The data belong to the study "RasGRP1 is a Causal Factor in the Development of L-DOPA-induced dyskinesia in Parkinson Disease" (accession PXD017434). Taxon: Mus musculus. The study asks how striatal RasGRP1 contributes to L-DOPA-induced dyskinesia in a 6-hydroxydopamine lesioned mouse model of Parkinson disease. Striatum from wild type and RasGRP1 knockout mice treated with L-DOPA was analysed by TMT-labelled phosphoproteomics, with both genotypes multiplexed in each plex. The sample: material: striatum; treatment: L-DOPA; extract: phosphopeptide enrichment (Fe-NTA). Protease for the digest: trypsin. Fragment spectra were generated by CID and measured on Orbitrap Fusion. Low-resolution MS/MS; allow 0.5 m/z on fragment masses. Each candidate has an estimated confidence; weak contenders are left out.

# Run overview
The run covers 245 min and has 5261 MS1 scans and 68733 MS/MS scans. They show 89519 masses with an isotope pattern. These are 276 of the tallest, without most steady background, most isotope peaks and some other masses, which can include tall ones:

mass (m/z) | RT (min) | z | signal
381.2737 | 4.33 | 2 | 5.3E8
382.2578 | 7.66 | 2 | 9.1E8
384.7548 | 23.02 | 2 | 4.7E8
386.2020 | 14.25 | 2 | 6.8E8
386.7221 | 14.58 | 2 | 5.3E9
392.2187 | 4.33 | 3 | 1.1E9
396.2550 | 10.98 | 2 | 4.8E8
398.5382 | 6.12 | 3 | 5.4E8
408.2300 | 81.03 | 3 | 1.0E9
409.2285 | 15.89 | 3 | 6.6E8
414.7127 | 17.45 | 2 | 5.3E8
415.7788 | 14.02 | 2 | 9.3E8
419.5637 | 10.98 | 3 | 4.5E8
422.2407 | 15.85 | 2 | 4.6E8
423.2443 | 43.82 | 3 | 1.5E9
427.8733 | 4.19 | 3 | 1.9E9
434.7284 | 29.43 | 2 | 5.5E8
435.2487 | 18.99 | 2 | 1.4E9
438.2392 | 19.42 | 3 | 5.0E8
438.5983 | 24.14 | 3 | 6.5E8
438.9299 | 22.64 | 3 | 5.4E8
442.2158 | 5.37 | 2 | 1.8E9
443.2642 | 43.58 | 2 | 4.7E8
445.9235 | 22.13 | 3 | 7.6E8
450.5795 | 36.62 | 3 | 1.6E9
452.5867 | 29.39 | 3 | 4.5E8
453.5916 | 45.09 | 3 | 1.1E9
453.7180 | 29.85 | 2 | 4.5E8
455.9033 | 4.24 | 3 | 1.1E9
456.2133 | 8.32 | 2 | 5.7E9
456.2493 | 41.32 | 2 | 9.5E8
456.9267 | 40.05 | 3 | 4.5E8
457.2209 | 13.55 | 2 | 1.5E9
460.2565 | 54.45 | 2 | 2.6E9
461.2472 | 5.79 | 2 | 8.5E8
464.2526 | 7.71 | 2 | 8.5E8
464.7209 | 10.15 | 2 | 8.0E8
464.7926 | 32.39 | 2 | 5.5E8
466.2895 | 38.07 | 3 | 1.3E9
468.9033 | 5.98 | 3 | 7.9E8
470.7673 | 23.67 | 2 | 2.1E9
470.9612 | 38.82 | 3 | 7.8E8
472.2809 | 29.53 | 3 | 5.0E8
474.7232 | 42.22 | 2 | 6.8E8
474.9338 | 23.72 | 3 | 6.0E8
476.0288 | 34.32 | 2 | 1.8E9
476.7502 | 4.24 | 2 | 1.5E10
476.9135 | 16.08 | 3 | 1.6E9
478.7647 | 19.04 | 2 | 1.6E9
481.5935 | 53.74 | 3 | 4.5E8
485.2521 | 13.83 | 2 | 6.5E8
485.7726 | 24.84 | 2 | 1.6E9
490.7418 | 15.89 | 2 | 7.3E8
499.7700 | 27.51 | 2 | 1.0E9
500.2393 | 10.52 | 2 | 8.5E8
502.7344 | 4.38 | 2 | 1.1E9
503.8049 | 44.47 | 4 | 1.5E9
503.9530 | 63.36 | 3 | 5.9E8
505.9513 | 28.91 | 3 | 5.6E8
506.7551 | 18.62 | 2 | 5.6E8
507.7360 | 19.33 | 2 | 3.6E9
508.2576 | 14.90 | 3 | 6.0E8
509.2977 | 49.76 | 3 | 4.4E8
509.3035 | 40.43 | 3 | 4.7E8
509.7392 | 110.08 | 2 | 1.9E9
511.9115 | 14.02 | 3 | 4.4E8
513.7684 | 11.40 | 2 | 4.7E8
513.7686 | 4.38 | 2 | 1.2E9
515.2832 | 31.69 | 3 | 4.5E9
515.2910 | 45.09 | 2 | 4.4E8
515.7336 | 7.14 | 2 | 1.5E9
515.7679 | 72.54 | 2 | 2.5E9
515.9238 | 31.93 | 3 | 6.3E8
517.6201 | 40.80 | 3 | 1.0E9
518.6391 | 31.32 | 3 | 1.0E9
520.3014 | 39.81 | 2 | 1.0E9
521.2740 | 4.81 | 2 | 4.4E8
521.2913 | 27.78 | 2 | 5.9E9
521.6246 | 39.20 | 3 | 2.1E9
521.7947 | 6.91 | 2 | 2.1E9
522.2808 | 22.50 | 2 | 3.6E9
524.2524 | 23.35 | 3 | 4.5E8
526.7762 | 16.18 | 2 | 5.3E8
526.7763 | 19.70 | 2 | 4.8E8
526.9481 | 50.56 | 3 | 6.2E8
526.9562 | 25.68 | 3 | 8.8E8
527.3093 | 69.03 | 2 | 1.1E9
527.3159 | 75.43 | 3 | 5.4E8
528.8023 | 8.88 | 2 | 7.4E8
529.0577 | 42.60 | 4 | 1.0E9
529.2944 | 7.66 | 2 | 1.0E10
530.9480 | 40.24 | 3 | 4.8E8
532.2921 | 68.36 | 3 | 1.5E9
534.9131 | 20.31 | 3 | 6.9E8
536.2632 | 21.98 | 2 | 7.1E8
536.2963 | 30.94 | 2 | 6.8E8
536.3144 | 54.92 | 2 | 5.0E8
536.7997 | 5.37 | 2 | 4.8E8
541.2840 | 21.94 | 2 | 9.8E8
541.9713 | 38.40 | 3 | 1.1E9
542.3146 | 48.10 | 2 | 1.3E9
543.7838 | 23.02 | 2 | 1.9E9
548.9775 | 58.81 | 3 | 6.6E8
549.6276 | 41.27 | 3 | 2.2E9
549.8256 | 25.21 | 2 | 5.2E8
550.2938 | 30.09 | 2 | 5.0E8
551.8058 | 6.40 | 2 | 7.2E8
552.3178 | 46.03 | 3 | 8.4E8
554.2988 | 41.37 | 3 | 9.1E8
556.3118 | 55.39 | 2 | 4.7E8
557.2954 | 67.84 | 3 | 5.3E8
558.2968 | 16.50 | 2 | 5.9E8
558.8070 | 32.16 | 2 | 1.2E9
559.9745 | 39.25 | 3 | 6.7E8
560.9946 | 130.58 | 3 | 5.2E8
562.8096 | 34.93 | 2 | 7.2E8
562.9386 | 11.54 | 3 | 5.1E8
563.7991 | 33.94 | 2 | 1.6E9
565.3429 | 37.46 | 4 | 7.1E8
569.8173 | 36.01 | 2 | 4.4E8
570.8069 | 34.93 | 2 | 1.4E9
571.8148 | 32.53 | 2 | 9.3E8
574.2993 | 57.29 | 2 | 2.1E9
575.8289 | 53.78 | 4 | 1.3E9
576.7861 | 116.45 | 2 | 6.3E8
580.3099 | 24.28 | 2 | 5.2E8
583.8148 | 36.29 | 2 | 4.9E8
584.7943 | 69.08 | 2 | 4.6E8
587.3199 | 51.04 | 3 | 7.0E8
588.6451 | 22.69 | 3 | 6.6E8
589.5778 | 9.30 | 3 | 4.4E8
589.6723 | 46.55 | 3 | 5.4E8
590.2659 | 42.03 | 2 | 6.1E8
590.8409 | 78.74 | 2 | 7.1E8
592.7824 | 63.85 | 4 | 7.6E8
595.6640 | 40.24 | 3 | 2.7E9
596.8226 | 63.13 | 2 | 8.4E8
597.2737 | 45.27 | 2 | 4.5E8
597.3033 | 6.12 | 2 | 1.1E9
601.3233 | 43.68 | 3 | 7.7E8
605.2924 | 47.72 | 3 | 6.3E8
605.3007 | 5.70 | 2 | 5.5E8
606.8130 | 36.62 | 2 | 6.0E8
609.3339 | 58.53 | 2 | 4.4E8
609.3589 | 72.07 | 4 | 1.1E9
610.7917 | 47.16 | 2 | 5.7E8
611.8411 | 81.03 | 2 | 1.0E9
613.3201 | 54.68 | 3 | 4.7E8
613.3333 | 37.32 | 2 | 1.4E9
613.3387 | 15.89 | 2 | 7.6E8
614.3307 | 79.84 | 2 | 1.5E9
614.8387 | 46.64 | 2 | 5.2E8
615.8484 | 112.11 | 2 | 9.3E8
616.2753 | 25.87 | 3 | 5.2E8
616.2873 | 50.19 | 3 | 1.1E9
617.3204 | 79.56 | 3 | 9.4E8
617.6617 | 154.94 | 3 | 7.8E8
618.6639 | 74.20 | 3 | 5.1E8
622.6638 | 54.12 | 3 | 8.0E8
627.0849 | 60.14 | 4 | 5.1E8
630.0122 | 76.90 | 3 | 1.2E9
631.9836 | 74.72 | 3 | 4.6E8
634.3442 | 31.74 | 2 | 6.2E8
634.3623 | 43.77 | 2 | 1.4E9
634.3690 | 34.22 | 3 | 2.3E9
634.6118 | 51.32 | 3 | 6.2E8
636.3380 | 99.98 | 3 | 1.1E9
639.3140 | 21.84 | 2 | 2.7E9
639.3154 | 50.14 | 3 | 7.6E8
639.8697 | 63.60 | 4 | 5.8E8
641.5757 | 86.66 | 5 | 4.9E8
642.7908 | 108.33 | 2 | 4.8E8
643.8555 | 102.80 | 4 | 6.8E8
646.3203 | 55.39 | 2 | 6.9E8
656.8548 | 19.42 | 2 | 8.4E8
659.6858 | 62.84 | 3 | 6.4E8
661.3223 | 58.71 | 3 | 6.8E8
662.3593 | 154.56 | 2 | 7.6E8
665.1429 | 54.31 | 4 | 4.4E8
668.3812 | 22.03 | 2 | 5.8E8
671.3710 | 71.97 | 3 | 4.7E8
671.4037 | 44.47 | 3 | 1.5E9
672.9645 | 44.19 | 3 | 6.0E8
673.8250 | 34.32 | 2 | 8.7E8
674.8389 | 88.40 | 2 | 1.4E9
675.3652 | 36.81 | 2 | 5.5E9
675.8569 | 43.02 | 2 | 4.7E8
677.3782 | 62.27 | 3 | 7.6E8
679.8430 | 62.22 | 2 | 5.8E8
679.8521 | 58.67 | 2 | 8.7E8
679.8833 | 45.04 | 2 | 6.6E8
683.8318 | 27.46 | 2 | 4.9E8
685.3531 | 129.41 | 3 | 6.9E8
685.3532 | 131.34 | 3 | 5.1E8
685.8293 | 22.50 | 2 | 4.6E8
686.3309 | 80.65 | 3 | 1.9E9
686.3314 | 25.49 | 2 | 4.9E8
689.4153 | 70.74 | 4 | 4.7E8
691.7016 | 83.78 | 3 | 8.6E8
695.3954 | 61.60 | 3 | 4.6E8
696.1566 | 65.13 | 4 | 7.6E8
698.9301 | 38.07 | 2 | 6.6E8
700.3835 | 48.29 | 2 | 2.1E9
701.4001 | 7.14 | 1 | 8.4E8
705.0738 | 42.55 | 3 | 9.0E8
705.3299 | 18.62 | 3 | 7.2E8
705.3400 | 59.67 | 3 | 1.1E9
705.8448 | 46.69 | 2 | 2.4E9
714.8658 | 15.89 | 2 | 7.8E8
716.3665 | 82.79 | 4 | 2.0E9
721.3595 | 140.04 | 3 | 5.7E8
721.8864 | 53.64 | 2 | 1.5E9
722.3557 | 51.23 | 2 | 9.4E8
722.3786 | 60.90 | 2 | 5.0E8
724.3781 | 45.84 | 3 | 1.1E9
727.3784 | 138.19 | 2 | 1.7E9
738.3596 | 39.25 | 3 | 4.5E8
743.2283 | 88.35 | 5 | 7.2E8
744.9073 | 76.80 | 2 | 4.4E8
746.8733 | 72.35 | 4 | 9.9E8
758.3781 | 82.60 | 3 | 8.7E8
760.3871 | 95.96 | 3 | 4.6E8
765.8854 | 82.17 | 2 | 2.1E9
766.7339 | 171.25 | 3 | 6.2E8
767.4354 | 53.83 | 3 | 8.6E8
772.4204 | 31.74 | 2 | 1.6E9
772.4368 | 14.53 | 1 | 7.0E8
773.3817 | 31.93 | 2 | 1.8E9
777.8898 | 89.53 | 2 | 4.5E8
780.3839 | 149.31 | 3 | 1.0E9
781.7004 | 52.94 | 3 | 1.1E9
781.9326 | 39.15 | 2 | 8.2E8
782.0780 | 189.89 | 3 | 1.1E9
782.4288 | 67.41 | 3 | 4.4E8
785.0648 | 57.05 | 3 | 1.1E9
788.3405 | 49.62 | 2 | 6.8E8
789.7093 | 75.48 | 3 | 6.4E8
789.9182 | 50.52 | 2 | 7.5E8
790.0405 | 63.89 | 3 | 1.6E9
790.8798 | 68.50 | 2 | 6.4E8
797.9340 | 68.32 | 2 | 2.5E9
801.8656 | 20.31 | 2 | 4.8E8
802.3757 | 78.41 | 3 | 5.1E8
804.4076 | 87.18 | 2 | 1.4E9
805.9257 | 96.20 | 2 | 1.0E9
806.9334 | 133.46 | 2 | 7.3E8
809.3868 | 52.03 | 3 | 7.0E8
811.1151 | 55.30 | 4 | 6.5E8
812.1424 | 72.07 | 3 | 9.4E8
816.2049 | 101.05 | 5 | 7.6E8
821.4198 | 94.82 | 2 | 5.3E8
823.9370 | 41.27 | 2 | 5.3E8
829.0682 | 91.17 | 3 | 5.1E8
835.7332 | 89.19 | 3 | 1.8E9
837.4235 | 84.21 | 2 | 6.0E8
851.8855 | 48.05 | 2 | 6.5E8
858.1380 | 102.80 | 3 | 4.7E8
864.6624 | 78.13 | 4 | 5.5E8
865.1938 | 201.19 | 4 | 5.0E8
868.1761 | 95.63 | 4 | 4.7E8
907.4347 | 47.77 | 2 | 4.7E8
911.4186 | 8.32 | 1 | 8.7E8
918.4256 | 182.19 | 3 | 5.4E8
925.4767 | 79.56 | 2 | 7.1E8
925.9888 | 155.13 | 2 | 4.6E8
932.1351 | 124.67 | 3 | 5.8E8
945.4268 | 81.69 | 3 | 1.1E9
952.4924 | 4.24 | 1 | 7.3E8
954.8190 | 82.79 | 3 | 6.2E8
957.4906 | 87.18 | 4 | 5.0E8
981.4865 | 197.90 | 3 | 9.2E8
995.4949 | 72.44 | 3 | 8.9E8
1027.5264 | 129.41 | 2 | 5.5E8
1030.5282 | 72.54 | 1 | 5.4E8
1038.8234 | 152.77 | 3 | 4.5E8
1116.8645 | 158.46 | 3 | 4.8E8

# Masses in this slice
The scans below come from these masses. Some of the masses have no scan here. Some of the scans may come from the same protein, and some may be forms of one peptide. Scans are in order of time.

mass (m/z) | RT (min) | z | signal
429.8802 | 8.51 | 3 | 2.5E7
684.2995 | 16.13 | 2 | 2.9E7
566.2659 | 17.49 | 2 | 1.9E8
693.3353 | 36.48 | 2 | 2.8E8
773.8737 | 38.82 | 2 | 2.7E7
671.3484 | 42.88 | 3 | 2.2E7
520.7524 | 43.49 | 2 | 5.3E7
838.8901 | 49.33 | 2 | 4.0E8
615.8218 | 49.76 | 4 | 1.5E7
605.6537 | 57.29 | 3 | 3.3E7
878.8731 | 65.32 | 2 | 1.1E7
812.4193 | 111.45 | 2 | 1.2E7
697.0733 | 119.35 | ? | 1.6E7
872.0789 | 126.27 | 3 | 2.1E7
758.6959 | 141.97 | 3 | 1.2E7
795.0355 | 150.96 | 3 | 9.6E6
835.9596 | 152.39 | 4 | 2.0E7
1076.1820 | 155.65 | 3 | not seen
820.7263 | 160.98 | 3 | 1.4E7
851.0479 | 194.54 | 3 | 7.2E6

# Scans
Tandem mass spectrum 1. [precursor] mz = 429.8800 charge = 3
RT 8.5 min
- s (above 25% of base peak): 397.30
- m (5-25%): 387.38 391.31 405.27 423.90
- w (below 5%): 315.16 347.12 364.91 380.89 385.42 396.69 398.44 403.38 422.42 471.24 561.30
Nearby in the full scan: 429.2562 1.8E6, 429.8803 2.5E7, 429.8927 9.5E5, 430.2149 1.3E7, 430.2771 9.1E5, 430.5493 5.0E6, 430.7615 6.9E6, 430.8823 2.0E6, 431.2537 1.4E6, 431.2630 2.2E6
Peak annotations:
315.16: b4-H3PO4++
347.12: y3
364.91: b5-H3PO4++
397.30: prec-H3PO4+++
422.42: b6-H3PO4++
471.24: b6++
561.30: y5
Best hit: (+229.16)-RS(+79.97)SSVDTAR [outside chance] or (+229.16)-RSS(+79.97)SVDTAR [outside chance] or (+229.16)-RSSS(+79.97)VDTAR [outside chance]
Source protein: Disks large-associated protein 3 (Dlgap3, Q6PFD5)

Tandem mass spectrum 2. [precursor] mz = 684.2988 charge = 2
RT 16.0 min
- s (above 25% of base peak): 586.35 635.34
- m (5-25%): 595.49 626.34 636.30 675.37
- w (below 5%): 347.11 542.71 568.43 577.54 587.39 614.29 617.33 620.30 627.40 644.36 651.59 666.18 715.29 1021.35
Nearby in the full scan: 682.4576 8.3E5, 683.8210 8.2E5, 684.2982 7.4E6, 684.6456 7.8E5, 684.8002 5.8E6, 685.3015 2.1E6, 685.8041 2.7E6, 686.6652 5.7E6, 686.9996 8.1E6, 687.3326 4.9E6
Peak annotations:
347.11: y3
635.34: prec-H3PO4++
675.37: prec-H2O++
1021.35: b6
Best hit: (+229.16)-RS(+79.97)SS(+79.97)VDTAR [uncertain] or (+229.16)-RSS(+79.97)S(+79.97)VDTAR [outside chance] or (+229.16)-RS(+79.97)S(+79.97)SVDTAR [outside chance]
Source protein: Disks large-associated protein 3 (Dlgap3, Q6PFD5)

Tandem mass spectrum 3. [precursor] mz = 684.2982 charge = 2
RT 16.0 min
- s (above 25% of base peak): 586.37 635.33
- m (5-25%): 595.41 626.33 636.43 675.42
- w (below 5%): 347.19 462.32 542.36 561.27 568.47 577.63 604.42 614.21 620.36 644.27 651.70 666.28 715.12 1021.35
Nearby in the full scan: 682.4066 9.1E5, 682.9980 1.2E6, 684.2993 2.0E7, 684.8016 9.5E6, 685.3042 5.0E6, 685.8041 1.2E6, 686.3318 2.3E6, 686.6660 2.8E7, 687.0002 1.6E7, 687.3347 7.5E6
Peak annotations:
347.19: y3
542.36: b3-H3PO4
635.33: prec-H3PO4++
675.42: prec-H2O++
1021.35: b6
Best hit: (+229.16)-RS(+79.97)SS(+79.97)VDTAR [uncertain] or (+229.16)-RSS(+79.97)S(+79.97)VDTAR [uncertain] or (+229.16)-RS(+79.97)S(+79.97)SVDTAR [outside chance]
Source protein: Disks large-associated protein 3 (Dlgap3, Q6PFD5)

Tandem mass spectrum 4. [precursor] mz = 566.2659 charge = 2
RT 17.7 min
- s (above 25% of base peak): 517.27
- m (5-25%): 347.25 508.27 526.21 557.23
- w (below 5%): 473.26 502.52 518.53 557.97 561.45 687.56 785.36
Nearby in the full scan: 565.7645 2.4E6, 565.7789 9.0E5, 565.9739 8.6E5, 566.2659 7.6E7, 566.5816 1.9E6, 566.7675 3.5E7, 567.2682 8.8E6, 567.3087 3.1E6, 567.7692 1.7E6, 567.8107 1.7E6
Peak annotations:
347.25: y3
473.26: b3-H3PO4
517.27: prec-H3PO4++
557.23: prec-H2O++
687.56: b5-H3PO4
785.36: b5
Best hit: (+229.16)-S(+79.97)SSVDTAR [outside chance] or (+229.16)-SSS(+79.97)VDTAR [outside chance] or (+229.16)-SS(+79.97)SVDTAR [outside chance]
Source protein: Disks large-associated protein 3 (Dlgap3, Q6PFD5)

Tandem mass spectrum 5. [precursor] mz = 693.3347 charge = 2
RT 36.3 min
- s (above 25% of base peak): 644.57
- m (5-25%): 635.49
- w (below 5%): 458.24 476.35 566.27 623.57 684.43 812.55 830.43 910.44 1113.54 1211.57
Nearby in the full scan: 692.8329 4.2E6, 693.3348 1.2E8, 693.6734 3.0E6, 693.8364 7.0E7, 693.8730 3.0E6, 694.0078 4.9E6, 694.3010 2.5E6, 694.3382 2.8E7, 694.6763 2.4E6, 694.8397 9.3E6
Peak annotations:
458.24: y4-H2O
476.35: y4
644.57: prec-H3PO4++
684.43: prec-H2O++
812.55: b5-H3PO4
910.44: b5
1113.54: b8-H3PO4
1211.57: b8
Best hit: (+229.16)-ERS(+79.97)LDSVDR [favoured] or (+229.16)-ERSLDS(+79.97)VDR [outside chance]
Source protein: Disks large-associated protein 3 (Dlgap3, Q6PFD5)

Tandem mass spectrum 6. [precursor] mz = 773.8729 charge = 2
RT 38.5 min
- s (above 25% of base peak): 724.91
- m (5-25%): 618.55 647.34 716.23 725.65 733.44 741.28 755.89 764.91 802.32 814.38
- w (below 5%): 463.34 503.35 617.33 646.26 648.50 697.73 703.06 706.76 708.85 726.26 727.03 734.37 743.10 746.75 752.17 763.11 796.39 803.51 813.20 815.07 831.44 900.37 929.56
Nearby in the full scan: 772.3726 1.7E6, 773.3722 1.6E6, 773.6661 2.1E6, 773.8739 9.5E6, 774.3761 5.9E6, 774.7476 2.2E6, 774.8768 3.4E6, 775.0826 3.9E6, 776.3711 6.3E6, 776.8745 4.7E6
Peak annotations: no ion series assigned
Best hit: no reliable match

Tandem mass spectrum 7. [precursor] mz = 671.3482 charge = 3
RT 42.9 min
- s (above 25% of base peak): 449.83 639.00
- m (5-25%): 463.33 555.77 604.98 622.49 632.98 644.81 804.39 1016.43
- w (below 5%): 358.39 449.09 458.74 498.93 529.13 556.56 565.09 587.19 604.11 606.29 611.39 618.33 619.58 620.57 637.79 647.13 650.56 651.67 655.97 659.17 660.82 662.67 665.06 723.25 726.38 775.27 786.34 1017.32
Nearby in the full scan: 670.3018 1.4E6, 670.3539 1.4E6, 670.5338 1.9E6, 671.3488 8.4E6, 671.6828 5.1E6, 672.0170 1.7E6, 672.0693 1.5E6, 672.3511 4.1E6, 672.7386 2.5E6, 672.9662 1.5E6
Peak annotations:
449.83: b5-H3PO4++
463.33: y2
555.77: b7-H3PO4++
604.98: b7++
639.00: prec-H3PO4+++
726.38: b10-H3PO4++
775.27: b10++
786.34: y5-H2O
804.39: y5
1016.43: y7
1017.32: y7 13C
Best hit: (+229.16)-K(+229.16)QGGS(+79.97)PDEPDSK(+229.16) [secure]
Source protein: A-kinase anchor protein 8-like (Akap8l, Q9R0L7)

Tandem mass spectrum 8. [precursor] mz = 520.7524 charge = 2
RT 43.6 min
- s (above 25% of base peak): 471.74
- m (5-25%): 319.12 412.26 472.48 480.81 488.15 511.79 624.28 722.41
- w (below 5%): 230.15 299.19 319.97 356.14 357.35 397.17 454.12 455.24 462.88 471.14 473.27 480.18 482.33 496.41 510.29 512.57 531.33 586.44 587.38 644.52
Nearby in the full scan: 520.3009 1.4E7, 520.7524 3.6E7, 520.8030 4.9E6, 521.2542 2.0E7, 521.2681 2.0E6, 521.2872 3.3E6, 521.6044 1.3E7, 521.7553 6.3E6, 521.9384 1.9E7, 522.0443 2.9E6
Peak annotations:
319.12: y3
397.17: b1
412.26: b2-H3PO4
471.74: prec-H3PO4++
511.79: prec-H2O++
531.33: y5
624.28: b4-H3PO4
644.52: y6
722.41: b4
Best hit: (+229.16)-S(+79.97)LPDSGR [probable]
Source protein: Disks large-associated protein 3 (Dlgap3, Q6PFD5) (or a close relative)

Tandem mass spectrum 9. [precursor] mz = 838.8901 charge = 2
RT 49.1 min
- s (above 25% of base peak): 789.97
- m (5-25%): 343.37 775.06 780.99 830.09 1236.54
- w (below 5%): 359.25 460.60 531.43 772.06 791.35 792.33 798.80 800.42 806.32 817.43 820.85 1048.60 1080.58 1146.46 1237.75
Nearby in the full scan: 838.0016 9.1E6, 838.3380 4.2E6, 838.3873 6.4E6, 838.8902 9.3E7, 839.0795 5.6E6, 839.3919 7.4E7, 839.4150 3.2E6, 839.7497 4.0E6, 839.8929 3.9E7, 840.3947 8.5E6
Peak annotations:
343.37: y3
359.25: b1
531.43: b3
789.97: prec-H3PO4++
830.09: prec-H2O++
1048.60: y10-H3PO4
1080.58: b8
1236.54: b10-H3PO4
Best hit: (+229.16)-ETAPTSTYSS(+79.97)PAR [favoured] or (+229.16)-ETAPTSTYS(+79.97)SPAR [outside chance]
Source protein: Heat shock 70 kDa protein 12A (Hspa12a, Q8K0U4), if the peptide is right

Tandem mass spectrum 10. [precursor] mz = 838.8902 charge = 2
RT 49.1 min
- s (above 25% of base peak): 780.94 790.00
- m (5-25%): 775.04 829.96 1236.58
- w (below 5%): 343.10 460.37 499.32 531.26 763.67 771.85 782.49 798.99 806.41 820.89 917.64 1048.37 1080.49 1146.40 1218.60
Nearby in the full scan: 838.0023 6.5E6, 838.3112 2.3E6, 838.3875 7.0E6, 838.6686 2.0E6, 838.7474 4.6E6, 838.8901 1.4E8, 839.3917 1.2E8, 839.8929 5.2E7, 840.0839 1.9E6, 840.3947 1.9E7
Peak annotations:
343.10: y3
499.32: y5-H3PO4
531.26: b3
790.00: prec-H3PO4++
829.96: prec-H2O++
1048.37: y10-H3PO4
1080.49: b8
1236.58: b10-H3PO4
Best hit: (+229.16)-ETAPTSTYSS(+79.97)PAR [favoured] or (+229.16)-ETAPTSTYS(+79.97)SPAR [outside chance]
Source protein: Heat shock 70 kDa protein 12A (Hspa12a, Q8K0U4)

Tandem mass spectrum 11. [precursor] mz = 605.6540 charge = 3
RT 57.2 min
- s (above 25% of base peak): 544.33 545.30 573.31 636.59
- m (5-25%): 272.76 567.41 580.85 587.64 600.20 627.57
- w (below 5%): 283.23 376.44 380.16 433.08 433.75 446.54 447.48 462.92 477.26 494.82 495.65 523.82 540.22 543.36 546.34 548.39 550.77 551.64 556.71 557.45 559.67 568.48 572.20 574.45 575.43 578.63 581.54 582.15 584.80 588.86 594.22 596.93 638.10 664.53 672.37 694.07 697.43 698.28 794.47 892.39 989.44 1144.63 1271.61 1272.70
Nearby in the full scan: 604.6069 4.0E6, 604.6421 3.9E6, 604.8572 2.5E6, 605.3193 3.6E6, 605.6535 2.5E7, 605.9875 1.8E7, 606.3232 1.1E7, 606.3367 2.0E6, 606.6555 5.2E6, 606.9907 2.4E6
Peak annotations:
272.76: y3++
544.33: y3
545.30: y3 13C
572.20: b9++
573.31: prec-H3PO4+++
587.64: b10-H3PO4++
636.59: b10++
698.28: b4
794.47: b6-H3PO4
892.39: b6
989.44: b7
1271.61: b10
1272.70: b10 13C
Best hit: (+229.16)-TEGT(+79.97)PPPPGQPAK(+229.16) [favoured] or (+229.16)-T(+79.97)EGTPPPPGQPAK(+229.16) [outside chance]
Source protein: HECT domain E3 ubiquitin protein ligase 4 (Hectd4, E9Q2E4)

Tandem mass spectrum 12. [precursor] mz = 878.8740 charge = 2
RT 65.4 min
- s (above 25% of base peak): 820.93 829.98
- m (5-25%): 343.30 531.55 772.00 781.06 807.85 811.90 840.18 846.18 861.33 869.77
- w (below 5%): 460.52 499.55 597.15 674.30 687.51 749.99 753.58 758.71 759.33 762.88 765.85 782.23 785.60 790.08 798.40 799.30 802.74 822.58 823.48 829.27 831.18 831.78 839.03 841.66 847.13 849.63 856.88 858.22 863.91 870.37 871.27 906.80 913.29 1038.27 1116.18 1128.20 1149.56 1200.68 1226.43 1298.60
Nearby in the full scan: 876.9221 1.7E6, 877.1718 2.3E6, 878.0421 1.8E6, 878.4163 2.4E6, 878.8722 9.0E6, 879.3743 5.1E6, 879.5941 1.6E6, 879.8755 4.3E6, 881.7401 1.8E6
Peak annotations:
343.30: y3
531.55: b3
798.40: b6-H3PO4
799.30: b6-H3PO4 13C
829.98: prec-H3PO4++
861.33: y7
1149.56: b9-H3PO4
1226.43: y10
Best hit: (+229.16)-ETAPTS(+79.97)TYSS(+79.97)PAR [uncertain] or (+229.16)-ETAPT(+79.97)STYSS(+79.97)PAR [outside chance]
Source protein: Heat shock 70 kDa protein 12A (Hspa12a, Q8K0U4)

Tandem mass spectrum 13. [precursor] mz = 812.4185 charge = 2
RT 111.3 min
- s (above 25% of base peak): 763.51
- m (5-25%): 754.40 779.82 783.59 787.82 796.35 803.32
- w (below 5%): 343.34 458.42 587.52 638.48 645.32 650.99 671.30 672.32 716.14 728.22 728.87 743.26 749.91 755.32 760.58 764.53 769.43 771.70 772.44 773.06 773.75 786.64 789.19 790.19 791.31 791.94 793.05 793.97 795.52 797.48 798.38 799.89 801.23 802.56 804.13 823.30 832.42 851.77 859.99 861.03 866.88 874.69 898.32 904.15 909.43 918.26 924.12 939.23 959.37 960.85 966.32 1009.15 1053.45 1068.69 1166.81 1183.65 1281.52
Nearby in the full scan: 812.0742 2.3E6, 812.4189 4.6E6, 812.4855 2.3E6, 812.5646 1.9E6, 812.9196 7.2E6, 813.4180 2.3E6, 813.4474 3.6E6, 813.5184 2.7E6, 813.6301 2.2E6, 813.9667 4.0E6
Peak annotations:
458.42: b2
763.51: prec-H3PO4++
798.38: b6-H3PO4
1068.69: y12-H3PO4
Best hit: (+229.16)-LDLTGS(+79.97)GGTAVPAR [probable]
Source protein: Heat shock 70 kDa protein 12A (Hspa12a, Q8K0U4)

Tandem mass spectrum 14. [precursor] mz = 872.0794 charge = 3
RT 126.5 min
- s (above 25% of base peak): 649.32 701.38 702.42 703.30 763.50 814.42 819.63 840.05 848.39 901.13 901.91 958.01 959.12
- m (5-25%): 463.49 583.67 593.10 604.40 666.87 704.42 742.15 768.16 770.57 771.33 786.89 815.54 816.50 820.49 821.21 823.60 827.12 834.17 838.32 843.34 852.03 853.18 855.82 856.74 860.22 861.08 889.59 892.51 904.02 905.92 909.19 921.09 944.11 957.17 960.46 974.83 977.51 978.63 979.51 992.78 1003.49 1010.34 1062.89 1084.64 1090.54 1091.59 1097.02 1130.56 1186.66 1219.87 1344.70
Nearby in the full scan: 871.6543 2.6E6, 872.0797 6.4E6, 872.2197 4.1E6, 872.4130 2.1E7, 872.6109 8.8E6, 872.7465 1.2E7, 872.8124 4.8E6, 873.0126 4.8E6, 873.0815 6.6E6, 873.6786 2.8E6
Peak annotations:
593.10: b10-H3PO4++
604.40: y5
649.32: b11-H3PO4++
666.87: y11++
701.38: y6
770.57: b13-H3PO4++
814.42: y7
815.54: y7 13C
819.63: b13++
843.34: y14++
852.03: b14-H3PO4++
901.13: b14++
957.17: b16-H3PO4++
960.46: y8-NH3
977.51: y8
1090.54: y9
1097.02: b18-H2O++
Best hit: (+229.16)-HSSATESADS(+79.97)IEIYIPEAQTR [uncertain] or (+229.16)-HSSATES(+79.97)ADSIEIYIPEAQTR [outside chance] or (+229.16)-HS(+79.97)SATESADSIEIYIPEAQTR [outside chance] or (+229.16)-HSS(+79.97)ATESADSIEIYIPEAQTR [outside chance]
Source protein: Disks large-associated protein 3 (Dlgap3, Q6PFD5)

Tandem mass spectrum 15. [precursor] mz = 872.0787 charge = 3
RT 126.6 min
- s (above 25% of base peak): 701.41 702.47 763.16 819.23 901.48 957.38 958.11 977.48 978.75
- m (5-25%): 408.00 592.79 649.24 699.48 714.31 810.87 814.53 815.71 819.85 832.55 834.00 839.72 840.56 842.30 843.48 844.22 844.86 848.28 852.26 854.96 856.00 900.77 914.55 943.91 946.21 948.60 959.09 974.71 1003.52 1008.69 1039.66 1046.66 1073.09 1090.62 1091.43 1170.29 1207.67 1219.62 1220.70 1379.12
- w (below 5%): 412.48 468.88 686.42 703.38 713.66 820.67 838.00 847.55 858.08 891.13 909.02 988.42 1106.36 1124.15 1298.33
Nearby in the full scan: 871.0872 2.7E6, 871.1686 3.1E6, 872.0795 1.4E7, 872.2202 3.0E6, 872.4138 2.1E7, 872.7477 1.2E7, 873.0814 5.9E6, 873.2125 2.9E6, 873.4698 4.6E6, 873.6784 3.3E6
Peak annotations:
408.00: y7++
592.79: b10-H3PO4++
649.24: b11-H3PO4++
701.41: y6
702.47: y6 13C
714.31: b12-H3PO4++
763.16: b12++
814.53: y7
815.71: y7 13C
819.23: b13++
838.00: y15-H3PO4++
843.48: y14++
852.26: b14-H3PO4++
900.77: b14++
948.60: b15-H2O++
957.38: b15++ or b16-H3PO4++
977.48: y8
1090.62: y9
1170.29: b19++
1219.62: y10
1220.70: b20++
Best hit: (+229.16)-HSSATESADS(+79.97)IEIYIPEAQTR [favoured] or (+229.16)-HSSATES(+79.97)ADSIEIYIPEAQTR [outside chance] or (+229.16)-HSSAT(+79.97)ESADSIEIYIPEAQTR [outside chance]
Source protein: Disks large-associated protein 3 (Dlgap3, Q6PFD5)

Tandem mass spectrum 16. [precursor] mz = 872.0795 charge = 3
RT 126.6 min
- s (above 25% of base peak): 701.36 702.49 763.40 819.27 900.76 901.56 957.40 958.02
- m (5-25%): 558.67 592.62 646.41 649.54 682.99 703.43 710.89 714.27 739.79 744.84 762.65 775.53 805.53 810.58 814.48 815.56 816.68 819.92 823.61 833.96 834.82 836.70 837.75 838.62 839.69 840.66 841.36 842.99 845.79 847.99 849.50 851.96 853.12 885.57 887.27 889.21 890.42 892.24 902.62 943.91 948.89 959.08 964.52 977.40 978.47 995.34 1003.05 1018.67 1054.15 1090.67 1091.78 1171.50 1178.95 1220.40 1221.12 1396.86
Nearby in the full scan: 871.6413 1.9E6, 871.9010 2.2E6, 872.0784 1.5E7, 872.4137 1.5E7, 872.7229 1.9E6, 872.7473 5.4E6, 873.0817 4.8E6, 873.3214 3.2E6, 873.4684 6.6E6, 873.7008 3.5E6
Peak annotations:
649.54: b11-H3PO4++
701.36: y6
702.49: y6 13C
762.65: b12++
814.48: y7
815.56: y7 13C
819.27: b13++
851.96: b14-H3PO4++
887.27: y15++
900.76: b14++
957.40: b15++ or b16-H3PO4++
977.40: y8
1090.67: y9
1171.50: b20-H3PO4++
Best hit: (+229.16)-HSSATESADS(+79.97)IEIYIPEAQTR [probable] or (+229.16)-HSSATES(+79.97)ADSIEIYIPEAQTR [outside chance]
Source protein: Disks large-associated protein 3 (Dlgap3, Q6PFD5)

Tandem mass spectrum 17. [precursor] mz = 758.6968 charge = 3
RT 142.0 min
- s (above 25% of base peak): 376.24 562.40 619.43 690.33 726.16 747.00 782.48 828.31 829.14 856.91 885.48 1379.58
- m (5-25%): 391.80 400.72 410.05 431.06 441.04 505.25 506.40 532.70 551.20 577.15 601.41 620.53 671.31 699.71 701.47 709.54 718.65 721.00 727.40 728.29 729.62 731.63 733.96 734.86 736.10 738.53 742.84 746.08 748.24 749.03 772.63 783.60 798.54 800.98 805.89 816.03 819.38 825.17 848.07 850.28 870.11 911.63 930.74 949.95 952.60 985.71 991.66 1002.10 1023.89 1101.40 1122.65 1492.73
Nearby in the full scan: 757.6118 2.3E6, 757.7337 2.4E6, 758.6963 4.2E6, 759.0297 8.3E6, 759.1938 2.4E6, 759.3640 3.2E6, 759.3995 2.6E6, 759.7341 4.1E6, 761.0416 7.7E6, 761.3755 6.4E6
Peak annotations:
376.24: y1
391.80: y5++
505.25: y2
551.20: b7++
562.40: y3
601.41: y4-H2O
619.43: y4
620.53: y4 13C
690.33: b9++
747.00: b10++
782.48: y5
783.60: y5 13C
819.38: b11-H2O++
828.31: b11++
848.07: b12-H2O++
856.91: b12++
885.48: b13++
949.95: b14++
1101.40: b7
1379.58: b9
1492.73: b10
Best hit: (+229.16)-IQNTGDY(+79.97)YDLYGGEK(+229.16) [probable] or (+229.16)-IQNT(+79.97)GDYYDLYGGEK(+229.16) [outside chance]
Source protein: Tyrosine-protein phosphatase non-receptor type 11 (Ptpn11, P35235)

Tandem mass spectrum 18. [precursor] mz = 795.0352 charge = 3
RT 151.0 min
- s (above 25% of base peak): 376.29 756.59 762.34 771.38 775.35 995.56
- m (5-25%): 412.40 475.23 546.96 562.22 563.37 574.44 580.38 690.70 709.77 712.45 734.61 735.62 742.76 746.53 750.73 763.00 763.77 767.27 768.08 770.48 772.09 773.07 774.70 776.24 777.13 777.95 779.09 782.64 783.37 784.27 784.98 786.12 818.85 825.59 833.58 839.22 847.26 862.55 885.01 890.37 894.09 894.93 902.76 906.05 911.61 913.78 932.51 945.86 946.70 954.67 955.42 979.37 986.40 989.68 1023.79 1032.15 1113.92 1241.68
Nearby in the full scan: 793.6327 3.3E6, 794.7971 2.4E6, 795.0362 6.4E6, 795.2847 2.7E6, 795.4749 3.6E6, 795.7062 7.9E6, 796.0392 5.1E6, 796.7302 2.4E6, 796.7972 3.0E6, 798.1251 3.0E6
Peak annotations:
376.29: y1
475.23: y2 or a2
546.96: b8-H2O++
574.44: b3
690.70: y4
712.45: b11-H3PO4++
746.53: y11++
762.34: prec-H3PO4+++
818.85: b12++
825.59: y13++
847.26: b13++
862.55: y6
911.61: b14++
995.56: b16-H2O++ or a7
1241.68: b9
Best hit: (+229.16)-C(+57.02)LAC(+57.02)TGMSMS(+79.97)LDGQSVK(+229.16) [uncertain] or (+229.16)-C(+57.02)LAC(+57.02)TGMS(+79.97)MSLDGQSVK(+229.16) [outside chance]
Source protein: Disks large-associated protein 3 (Dlgap3, Q6PFD5)

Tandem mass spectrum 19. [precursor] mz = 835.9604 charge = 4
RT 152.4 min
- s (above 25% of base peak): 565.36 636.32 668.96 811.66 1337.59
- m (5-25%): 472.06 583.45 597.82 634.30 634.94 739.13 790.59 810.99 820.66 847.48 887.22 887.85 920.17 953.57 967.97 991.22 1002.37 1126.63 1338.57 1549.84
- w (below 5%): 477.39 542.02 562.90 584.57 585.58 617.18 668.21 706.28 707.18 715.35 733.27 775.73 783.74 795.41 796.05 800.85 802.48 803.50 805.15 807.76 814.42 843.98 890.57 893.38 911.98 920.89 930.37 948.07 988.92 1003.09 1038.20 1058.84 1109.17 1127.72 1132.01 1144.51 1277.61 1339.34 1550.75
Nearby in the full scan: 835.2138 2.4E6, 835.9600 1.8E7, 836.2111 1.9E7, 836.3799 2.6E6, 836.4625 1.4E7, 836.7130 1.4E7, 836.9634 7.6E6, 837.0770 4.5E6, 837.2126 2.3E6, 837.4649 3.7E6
Peak annotations:
565.36: y5-H2O or b9-H3PO4+++
583.45: y5
584.57: y5 13C
634.30: b7++
636.32: b11-H3PO4+++
668.96: b11+++
811.66: prec-H3PO4++++
847.48: b9-H3PO4++
887.85: b18-H3PO4+++ or b9-H2O++
930.37: y8
1002.37: b12-H3PO4++
1126.63: y10
1127.72: y10 13C
1337.59: y12
1338.57: y12 13C
1549.84: y14
1550.75: y14 13C
Best hit: (+229.16)-LELK(+229.16)PIDK(+229.16)S(+79.97)PDPNPVMTDTPIPR [secure]
Source protein: Neogenin (Neo1, P97798)

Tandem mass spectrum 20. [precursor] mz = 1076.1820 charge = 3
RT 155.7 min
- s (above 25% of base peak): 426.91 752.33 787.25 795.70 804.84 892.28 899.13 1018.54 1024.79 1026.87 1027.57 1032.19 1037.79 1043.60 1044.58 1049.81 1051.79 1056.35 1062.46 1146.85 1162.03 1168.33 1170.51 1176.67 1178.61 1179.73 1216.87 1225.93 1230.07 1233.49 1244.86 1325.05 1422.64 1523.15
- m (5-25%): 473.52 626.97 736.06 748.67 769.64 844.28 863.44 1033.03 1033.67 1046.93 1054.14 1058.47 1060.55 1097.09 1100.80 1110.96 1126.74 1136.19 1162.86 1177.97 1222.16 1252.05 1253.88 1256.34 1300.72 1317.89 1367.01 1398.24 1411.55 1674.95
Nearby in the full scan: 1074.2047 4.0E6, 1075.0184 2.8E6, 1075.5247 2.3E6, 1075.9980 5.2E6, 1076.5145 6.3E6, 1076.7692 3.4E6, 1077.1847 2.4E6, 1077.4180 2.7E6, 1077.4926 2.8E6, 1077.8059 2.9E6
Peak annotations:
473.52: y5
795.70: y9
1043.60: prec-H3PO4+++
1049.81: b7
1178.61: b8
1179.73: b8 13C
1216.87: b21++
1252.05: b23-H3PO4++
1256.34: b22-H2O++
1325.05: y27++
Best hit: (+229.16)-EGYPLPYEPPATDGS(+79.97)PGPTPVPAPGPGSGR [uncertain] or (+229.16)-EGYPLPYEPPATDGSPGPT(+79.97)PVPAPGPGSGR [outside chance] or (+229.16)-EGYPLPYEPPAT(+79.97)DGSPGPTPVPAPGPGSGR [outside chance]
Source protein: Disks large-associated protein 3 (Dlgap3, Q6PFD5)

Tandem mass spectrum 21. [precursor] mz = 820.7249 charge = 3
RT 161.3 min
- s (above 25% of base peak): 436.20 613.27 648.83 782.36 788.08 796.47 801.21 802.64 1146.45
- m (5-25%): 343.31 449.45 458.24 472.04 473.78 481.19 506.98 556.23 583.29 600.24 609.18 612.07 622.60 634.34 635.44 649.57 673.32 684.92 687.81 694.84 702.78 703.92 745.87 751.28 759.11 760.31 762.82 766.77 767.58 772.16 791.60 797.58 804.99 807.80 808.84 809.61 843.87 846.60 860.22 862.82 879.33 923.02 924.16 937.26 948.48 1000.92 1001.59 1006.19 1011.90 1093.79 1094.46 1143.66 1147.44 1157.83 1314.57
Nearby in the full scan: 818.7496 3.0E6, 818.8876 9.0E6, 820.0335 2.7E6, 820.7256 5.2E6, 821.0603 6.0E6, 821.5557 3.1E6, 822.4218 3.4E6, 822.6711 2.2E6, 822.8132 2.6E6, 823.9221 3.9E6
Peak annotations:
343.31: y3
600.24: y11-H2O++
609.18: y11++
613.27: b10-H2O++
622.60: b10++
648.83: b11-H2O++
760.31: y6
782.36: b5-H2O or y16-H3PO4++
788.08: prec-H3PO4+++
791.60: b14-H2O++
948.48: y8
1094.46: b20-H3PO4++
1143.66: b20++
1146.45: y10
1147.44: y10 13C
1314.57: b11
Best hit: (+229.16)-WEIAAAAAETAPTSTYSS(+79.97)PAR [favoured] or (+229.16)-WEIAAAAAETAPTSTY(+79.97)SSPAR [outside chance] or (+229.16)-WEIAAAAAETAPTSTYS(+79.97)SPAR [outside chance]
Source protein: a variant or close relative of Heat shock 70 kDa protein 12A (Hspa12a, Q8K0U4)

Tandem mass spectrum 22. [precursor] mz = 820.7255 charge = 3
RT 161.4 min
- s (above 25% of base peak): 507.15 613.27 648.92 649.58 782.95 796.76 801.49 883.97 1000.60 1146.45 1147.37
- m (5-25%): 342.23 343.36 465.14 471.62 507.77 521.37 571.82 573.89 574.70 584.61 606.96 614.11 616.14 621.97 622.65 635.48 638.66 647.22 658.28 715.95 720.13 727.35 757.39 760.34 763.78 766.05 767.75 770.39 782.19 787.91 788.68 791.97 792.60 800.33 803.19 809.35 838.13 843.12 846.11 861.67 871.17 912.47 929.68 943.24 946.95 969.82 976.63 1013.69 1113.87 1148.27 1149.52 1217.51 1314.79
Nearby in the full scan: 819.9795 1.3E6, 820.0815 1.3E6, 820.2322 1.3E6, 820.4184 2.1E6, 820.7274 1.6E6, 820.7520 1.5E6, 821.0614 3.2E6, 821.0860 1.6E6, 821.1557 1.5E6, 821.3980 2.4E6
Peak annotations:
573.89: y10++
622.65: b10++
648.92: b11-H2O++
658.28: b3
760.34: y6
800.33: b5 or b14++
1146.45: y10
1147.37: y10 13C
1217.51: y11
1314.79: b11
Best hit: (+229.16)-WEIAAAAAETAPTSTYSS(+79.97)PAR [favoured] or (+229.16)-WEIAAAAAETAPTSTY(+79.97)SSPAR [outside chance] or (+229.16)-WEIAAAAAETAPTSTYS(+79.97)SPAR [outside chance]
Source protein: a variant or close relative of Heat shock 70 kDa protein 12A (Hspa12a, Q8K0U4)

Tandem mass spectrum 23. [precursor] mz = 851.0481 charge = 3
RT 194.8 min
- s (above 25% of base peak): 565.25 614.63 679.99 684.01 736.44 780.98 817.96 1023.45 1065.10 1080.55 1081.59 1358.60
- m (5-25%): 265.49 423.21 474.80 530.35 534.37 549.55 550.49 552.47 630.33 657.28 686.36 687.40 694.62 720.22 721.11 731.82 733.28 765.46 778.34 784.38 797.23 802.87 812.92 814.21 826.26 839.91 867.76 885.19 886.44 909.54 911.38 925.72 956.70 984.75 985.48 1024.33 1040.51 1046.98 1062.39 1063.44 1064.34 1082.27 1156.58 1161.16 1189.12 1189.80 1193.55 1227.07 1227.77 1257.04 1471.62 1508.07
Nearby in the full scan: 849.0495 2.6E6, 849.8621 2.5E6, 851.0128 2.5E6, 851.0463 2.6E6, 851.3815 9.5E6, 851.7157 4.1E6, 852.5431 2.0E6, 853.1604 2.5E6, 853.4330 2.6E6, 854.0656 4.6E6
Peak annotations:
423.21: y3
679.99: b10++
686.36: b4
687.40: b11-H3PO4++
736.44: b11++
812.92: b13-H2O++
817.96: prec-H3PO4+++
885.19: y15++
886.44: b14++
909.54: y7
985.48: b7
1023.45: y8
1024.33: y8 13C
1063.44: y9-NH3
1064.34: y9-NH3 13C
1065.10: b17++
1080.55: y9
1081.59: y9 13C
1189.12: b19++
1193.55: y10
1358.60: b10
1471.62: b11
Best hit: (+229.16)-S(+79.97)MSAPSDLEMIGNEDLEFTR [uncertain] or (+229.16)-SMS(+79.97)APSDLEMIGNEDLEFTR [uncertain] or (+229.16)-SMSAPS(+79.97)DLEMIGNEDLEFTR [outside chance]
Source protein: HECT domain E3 ubiquitin protein ligase 4 (Hectd4, E9Q2E4)

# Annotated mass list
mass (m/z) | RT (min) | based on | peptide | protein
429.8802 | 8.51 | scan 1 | (+229.16)-RS(+79.97)SSVDTAR (site uncertain) | Dlgap3
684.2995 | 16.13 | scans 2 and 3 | (+229.16)-RS(+79.97)SS(+79.97)VDTAR (site uncertain) | Dlgap3
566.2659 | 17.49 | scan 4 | (+229.16)-S(+79.97)SSVDTAR (site uncertain) | Dlgap3
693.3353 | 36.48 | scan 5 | (+229.16)-ERS(+79.97)LDSVDR (site uncertain) | Dlgap3
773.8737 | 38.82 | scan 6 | not assigned | -
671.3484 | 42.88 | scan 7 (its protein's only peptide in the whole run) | (+229.16)-K(+229.16)QGGS(+79.97)PDEPDSK(+229.16) | Akap8l (rests on one peptide)
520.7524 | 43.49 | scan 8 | (+229.16)-S(+79.97)LPDSGR | Dlgap3 (or a close relative)
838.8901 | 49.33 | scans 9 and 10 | (+229.16)-ETAPTSTYSS(+79.97)PAR (site uncertain) | Hspa12a
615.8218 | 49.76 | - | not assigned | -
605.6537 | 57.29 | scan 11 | (+229.16)-TEGT(+79.97)PPPPGQPAK(+229.16) (site uncertain) | Hectd4
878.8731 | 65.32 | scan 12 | (+229.16)-ETAPTS(+79.97)TYSS(+79.97)PAR (site uncertain) | Hspa12a
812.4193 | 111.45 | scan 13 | (+229.16)-LDLTGS(+79.97)GGTAVPAR | Hspa12a
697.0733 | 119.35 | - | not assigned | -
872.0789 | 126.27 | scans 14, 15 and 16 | (+229.16)-HSSATESADS(+79.97)IEIYIPEAQTR (site uncertain) | Dlgap3
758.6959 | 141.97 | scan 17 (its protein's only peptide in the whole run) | (+229.16)-IQNTGDY(+79.97)YDLYGGEK(+229.16) (site uncertain) | Ptpn11 (rests on one peptide)
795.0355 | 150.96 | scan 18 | (+229.16)-C(+57.02)LAC(+57.02)TGMSMS(+79.97)LDGQSVK(+229.16) (site uncertain) | Dlgap3
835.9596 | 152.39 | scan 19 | (+229.16)-LELK(+229.16)PIDK(+229.16)S(+79.97)PDPNPVMTDTPIPR | Neo1
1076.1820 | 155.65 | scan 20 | (+229.16)-EGYPLPYEPPATDGS(+79.97)PGPTPVPAPGPGSGR (site uncertain) | Dlgap3
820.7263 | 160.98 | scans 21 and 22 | (+229.16)-WEIAAAAAETAPTSTYSS(+79.97)PAR (site uncertain) | a variant or close relative of Hspa12a
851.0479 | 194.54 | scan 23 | (+229.16)-S(+79.97)MSAPSDLEMIGNEDLEFTR (site uncertain) | Hectd4

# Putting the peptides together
- Scans 1, 2, 3, 4, 5, 8, 14, 15, 16, 18 and 20: 7 peptides of Disks large-associated protein 3 (Dlgap3, Q6PFD5). These scans cover residues 310-326, 426-434, 739-768, 779-785, 928-936 and 956-976 of its 977 residues. 1 of the peptides could also come from a close relative.
- Scans 10, 12, 13, 21 and 22: 3 peptides of Heat shock 70 kDa protein 12A (Hspa12a, Q8K0U4) or of its close relatives. Scan 9 may belong here too.
- Scans 11 and 23: 2 peptides of HECT domain E3 ubiquitin protein ligase 4 (Hectd4, E9Q2E4). These scans cover residues 1528-1547 and 2500-2512 of its 4418 residues.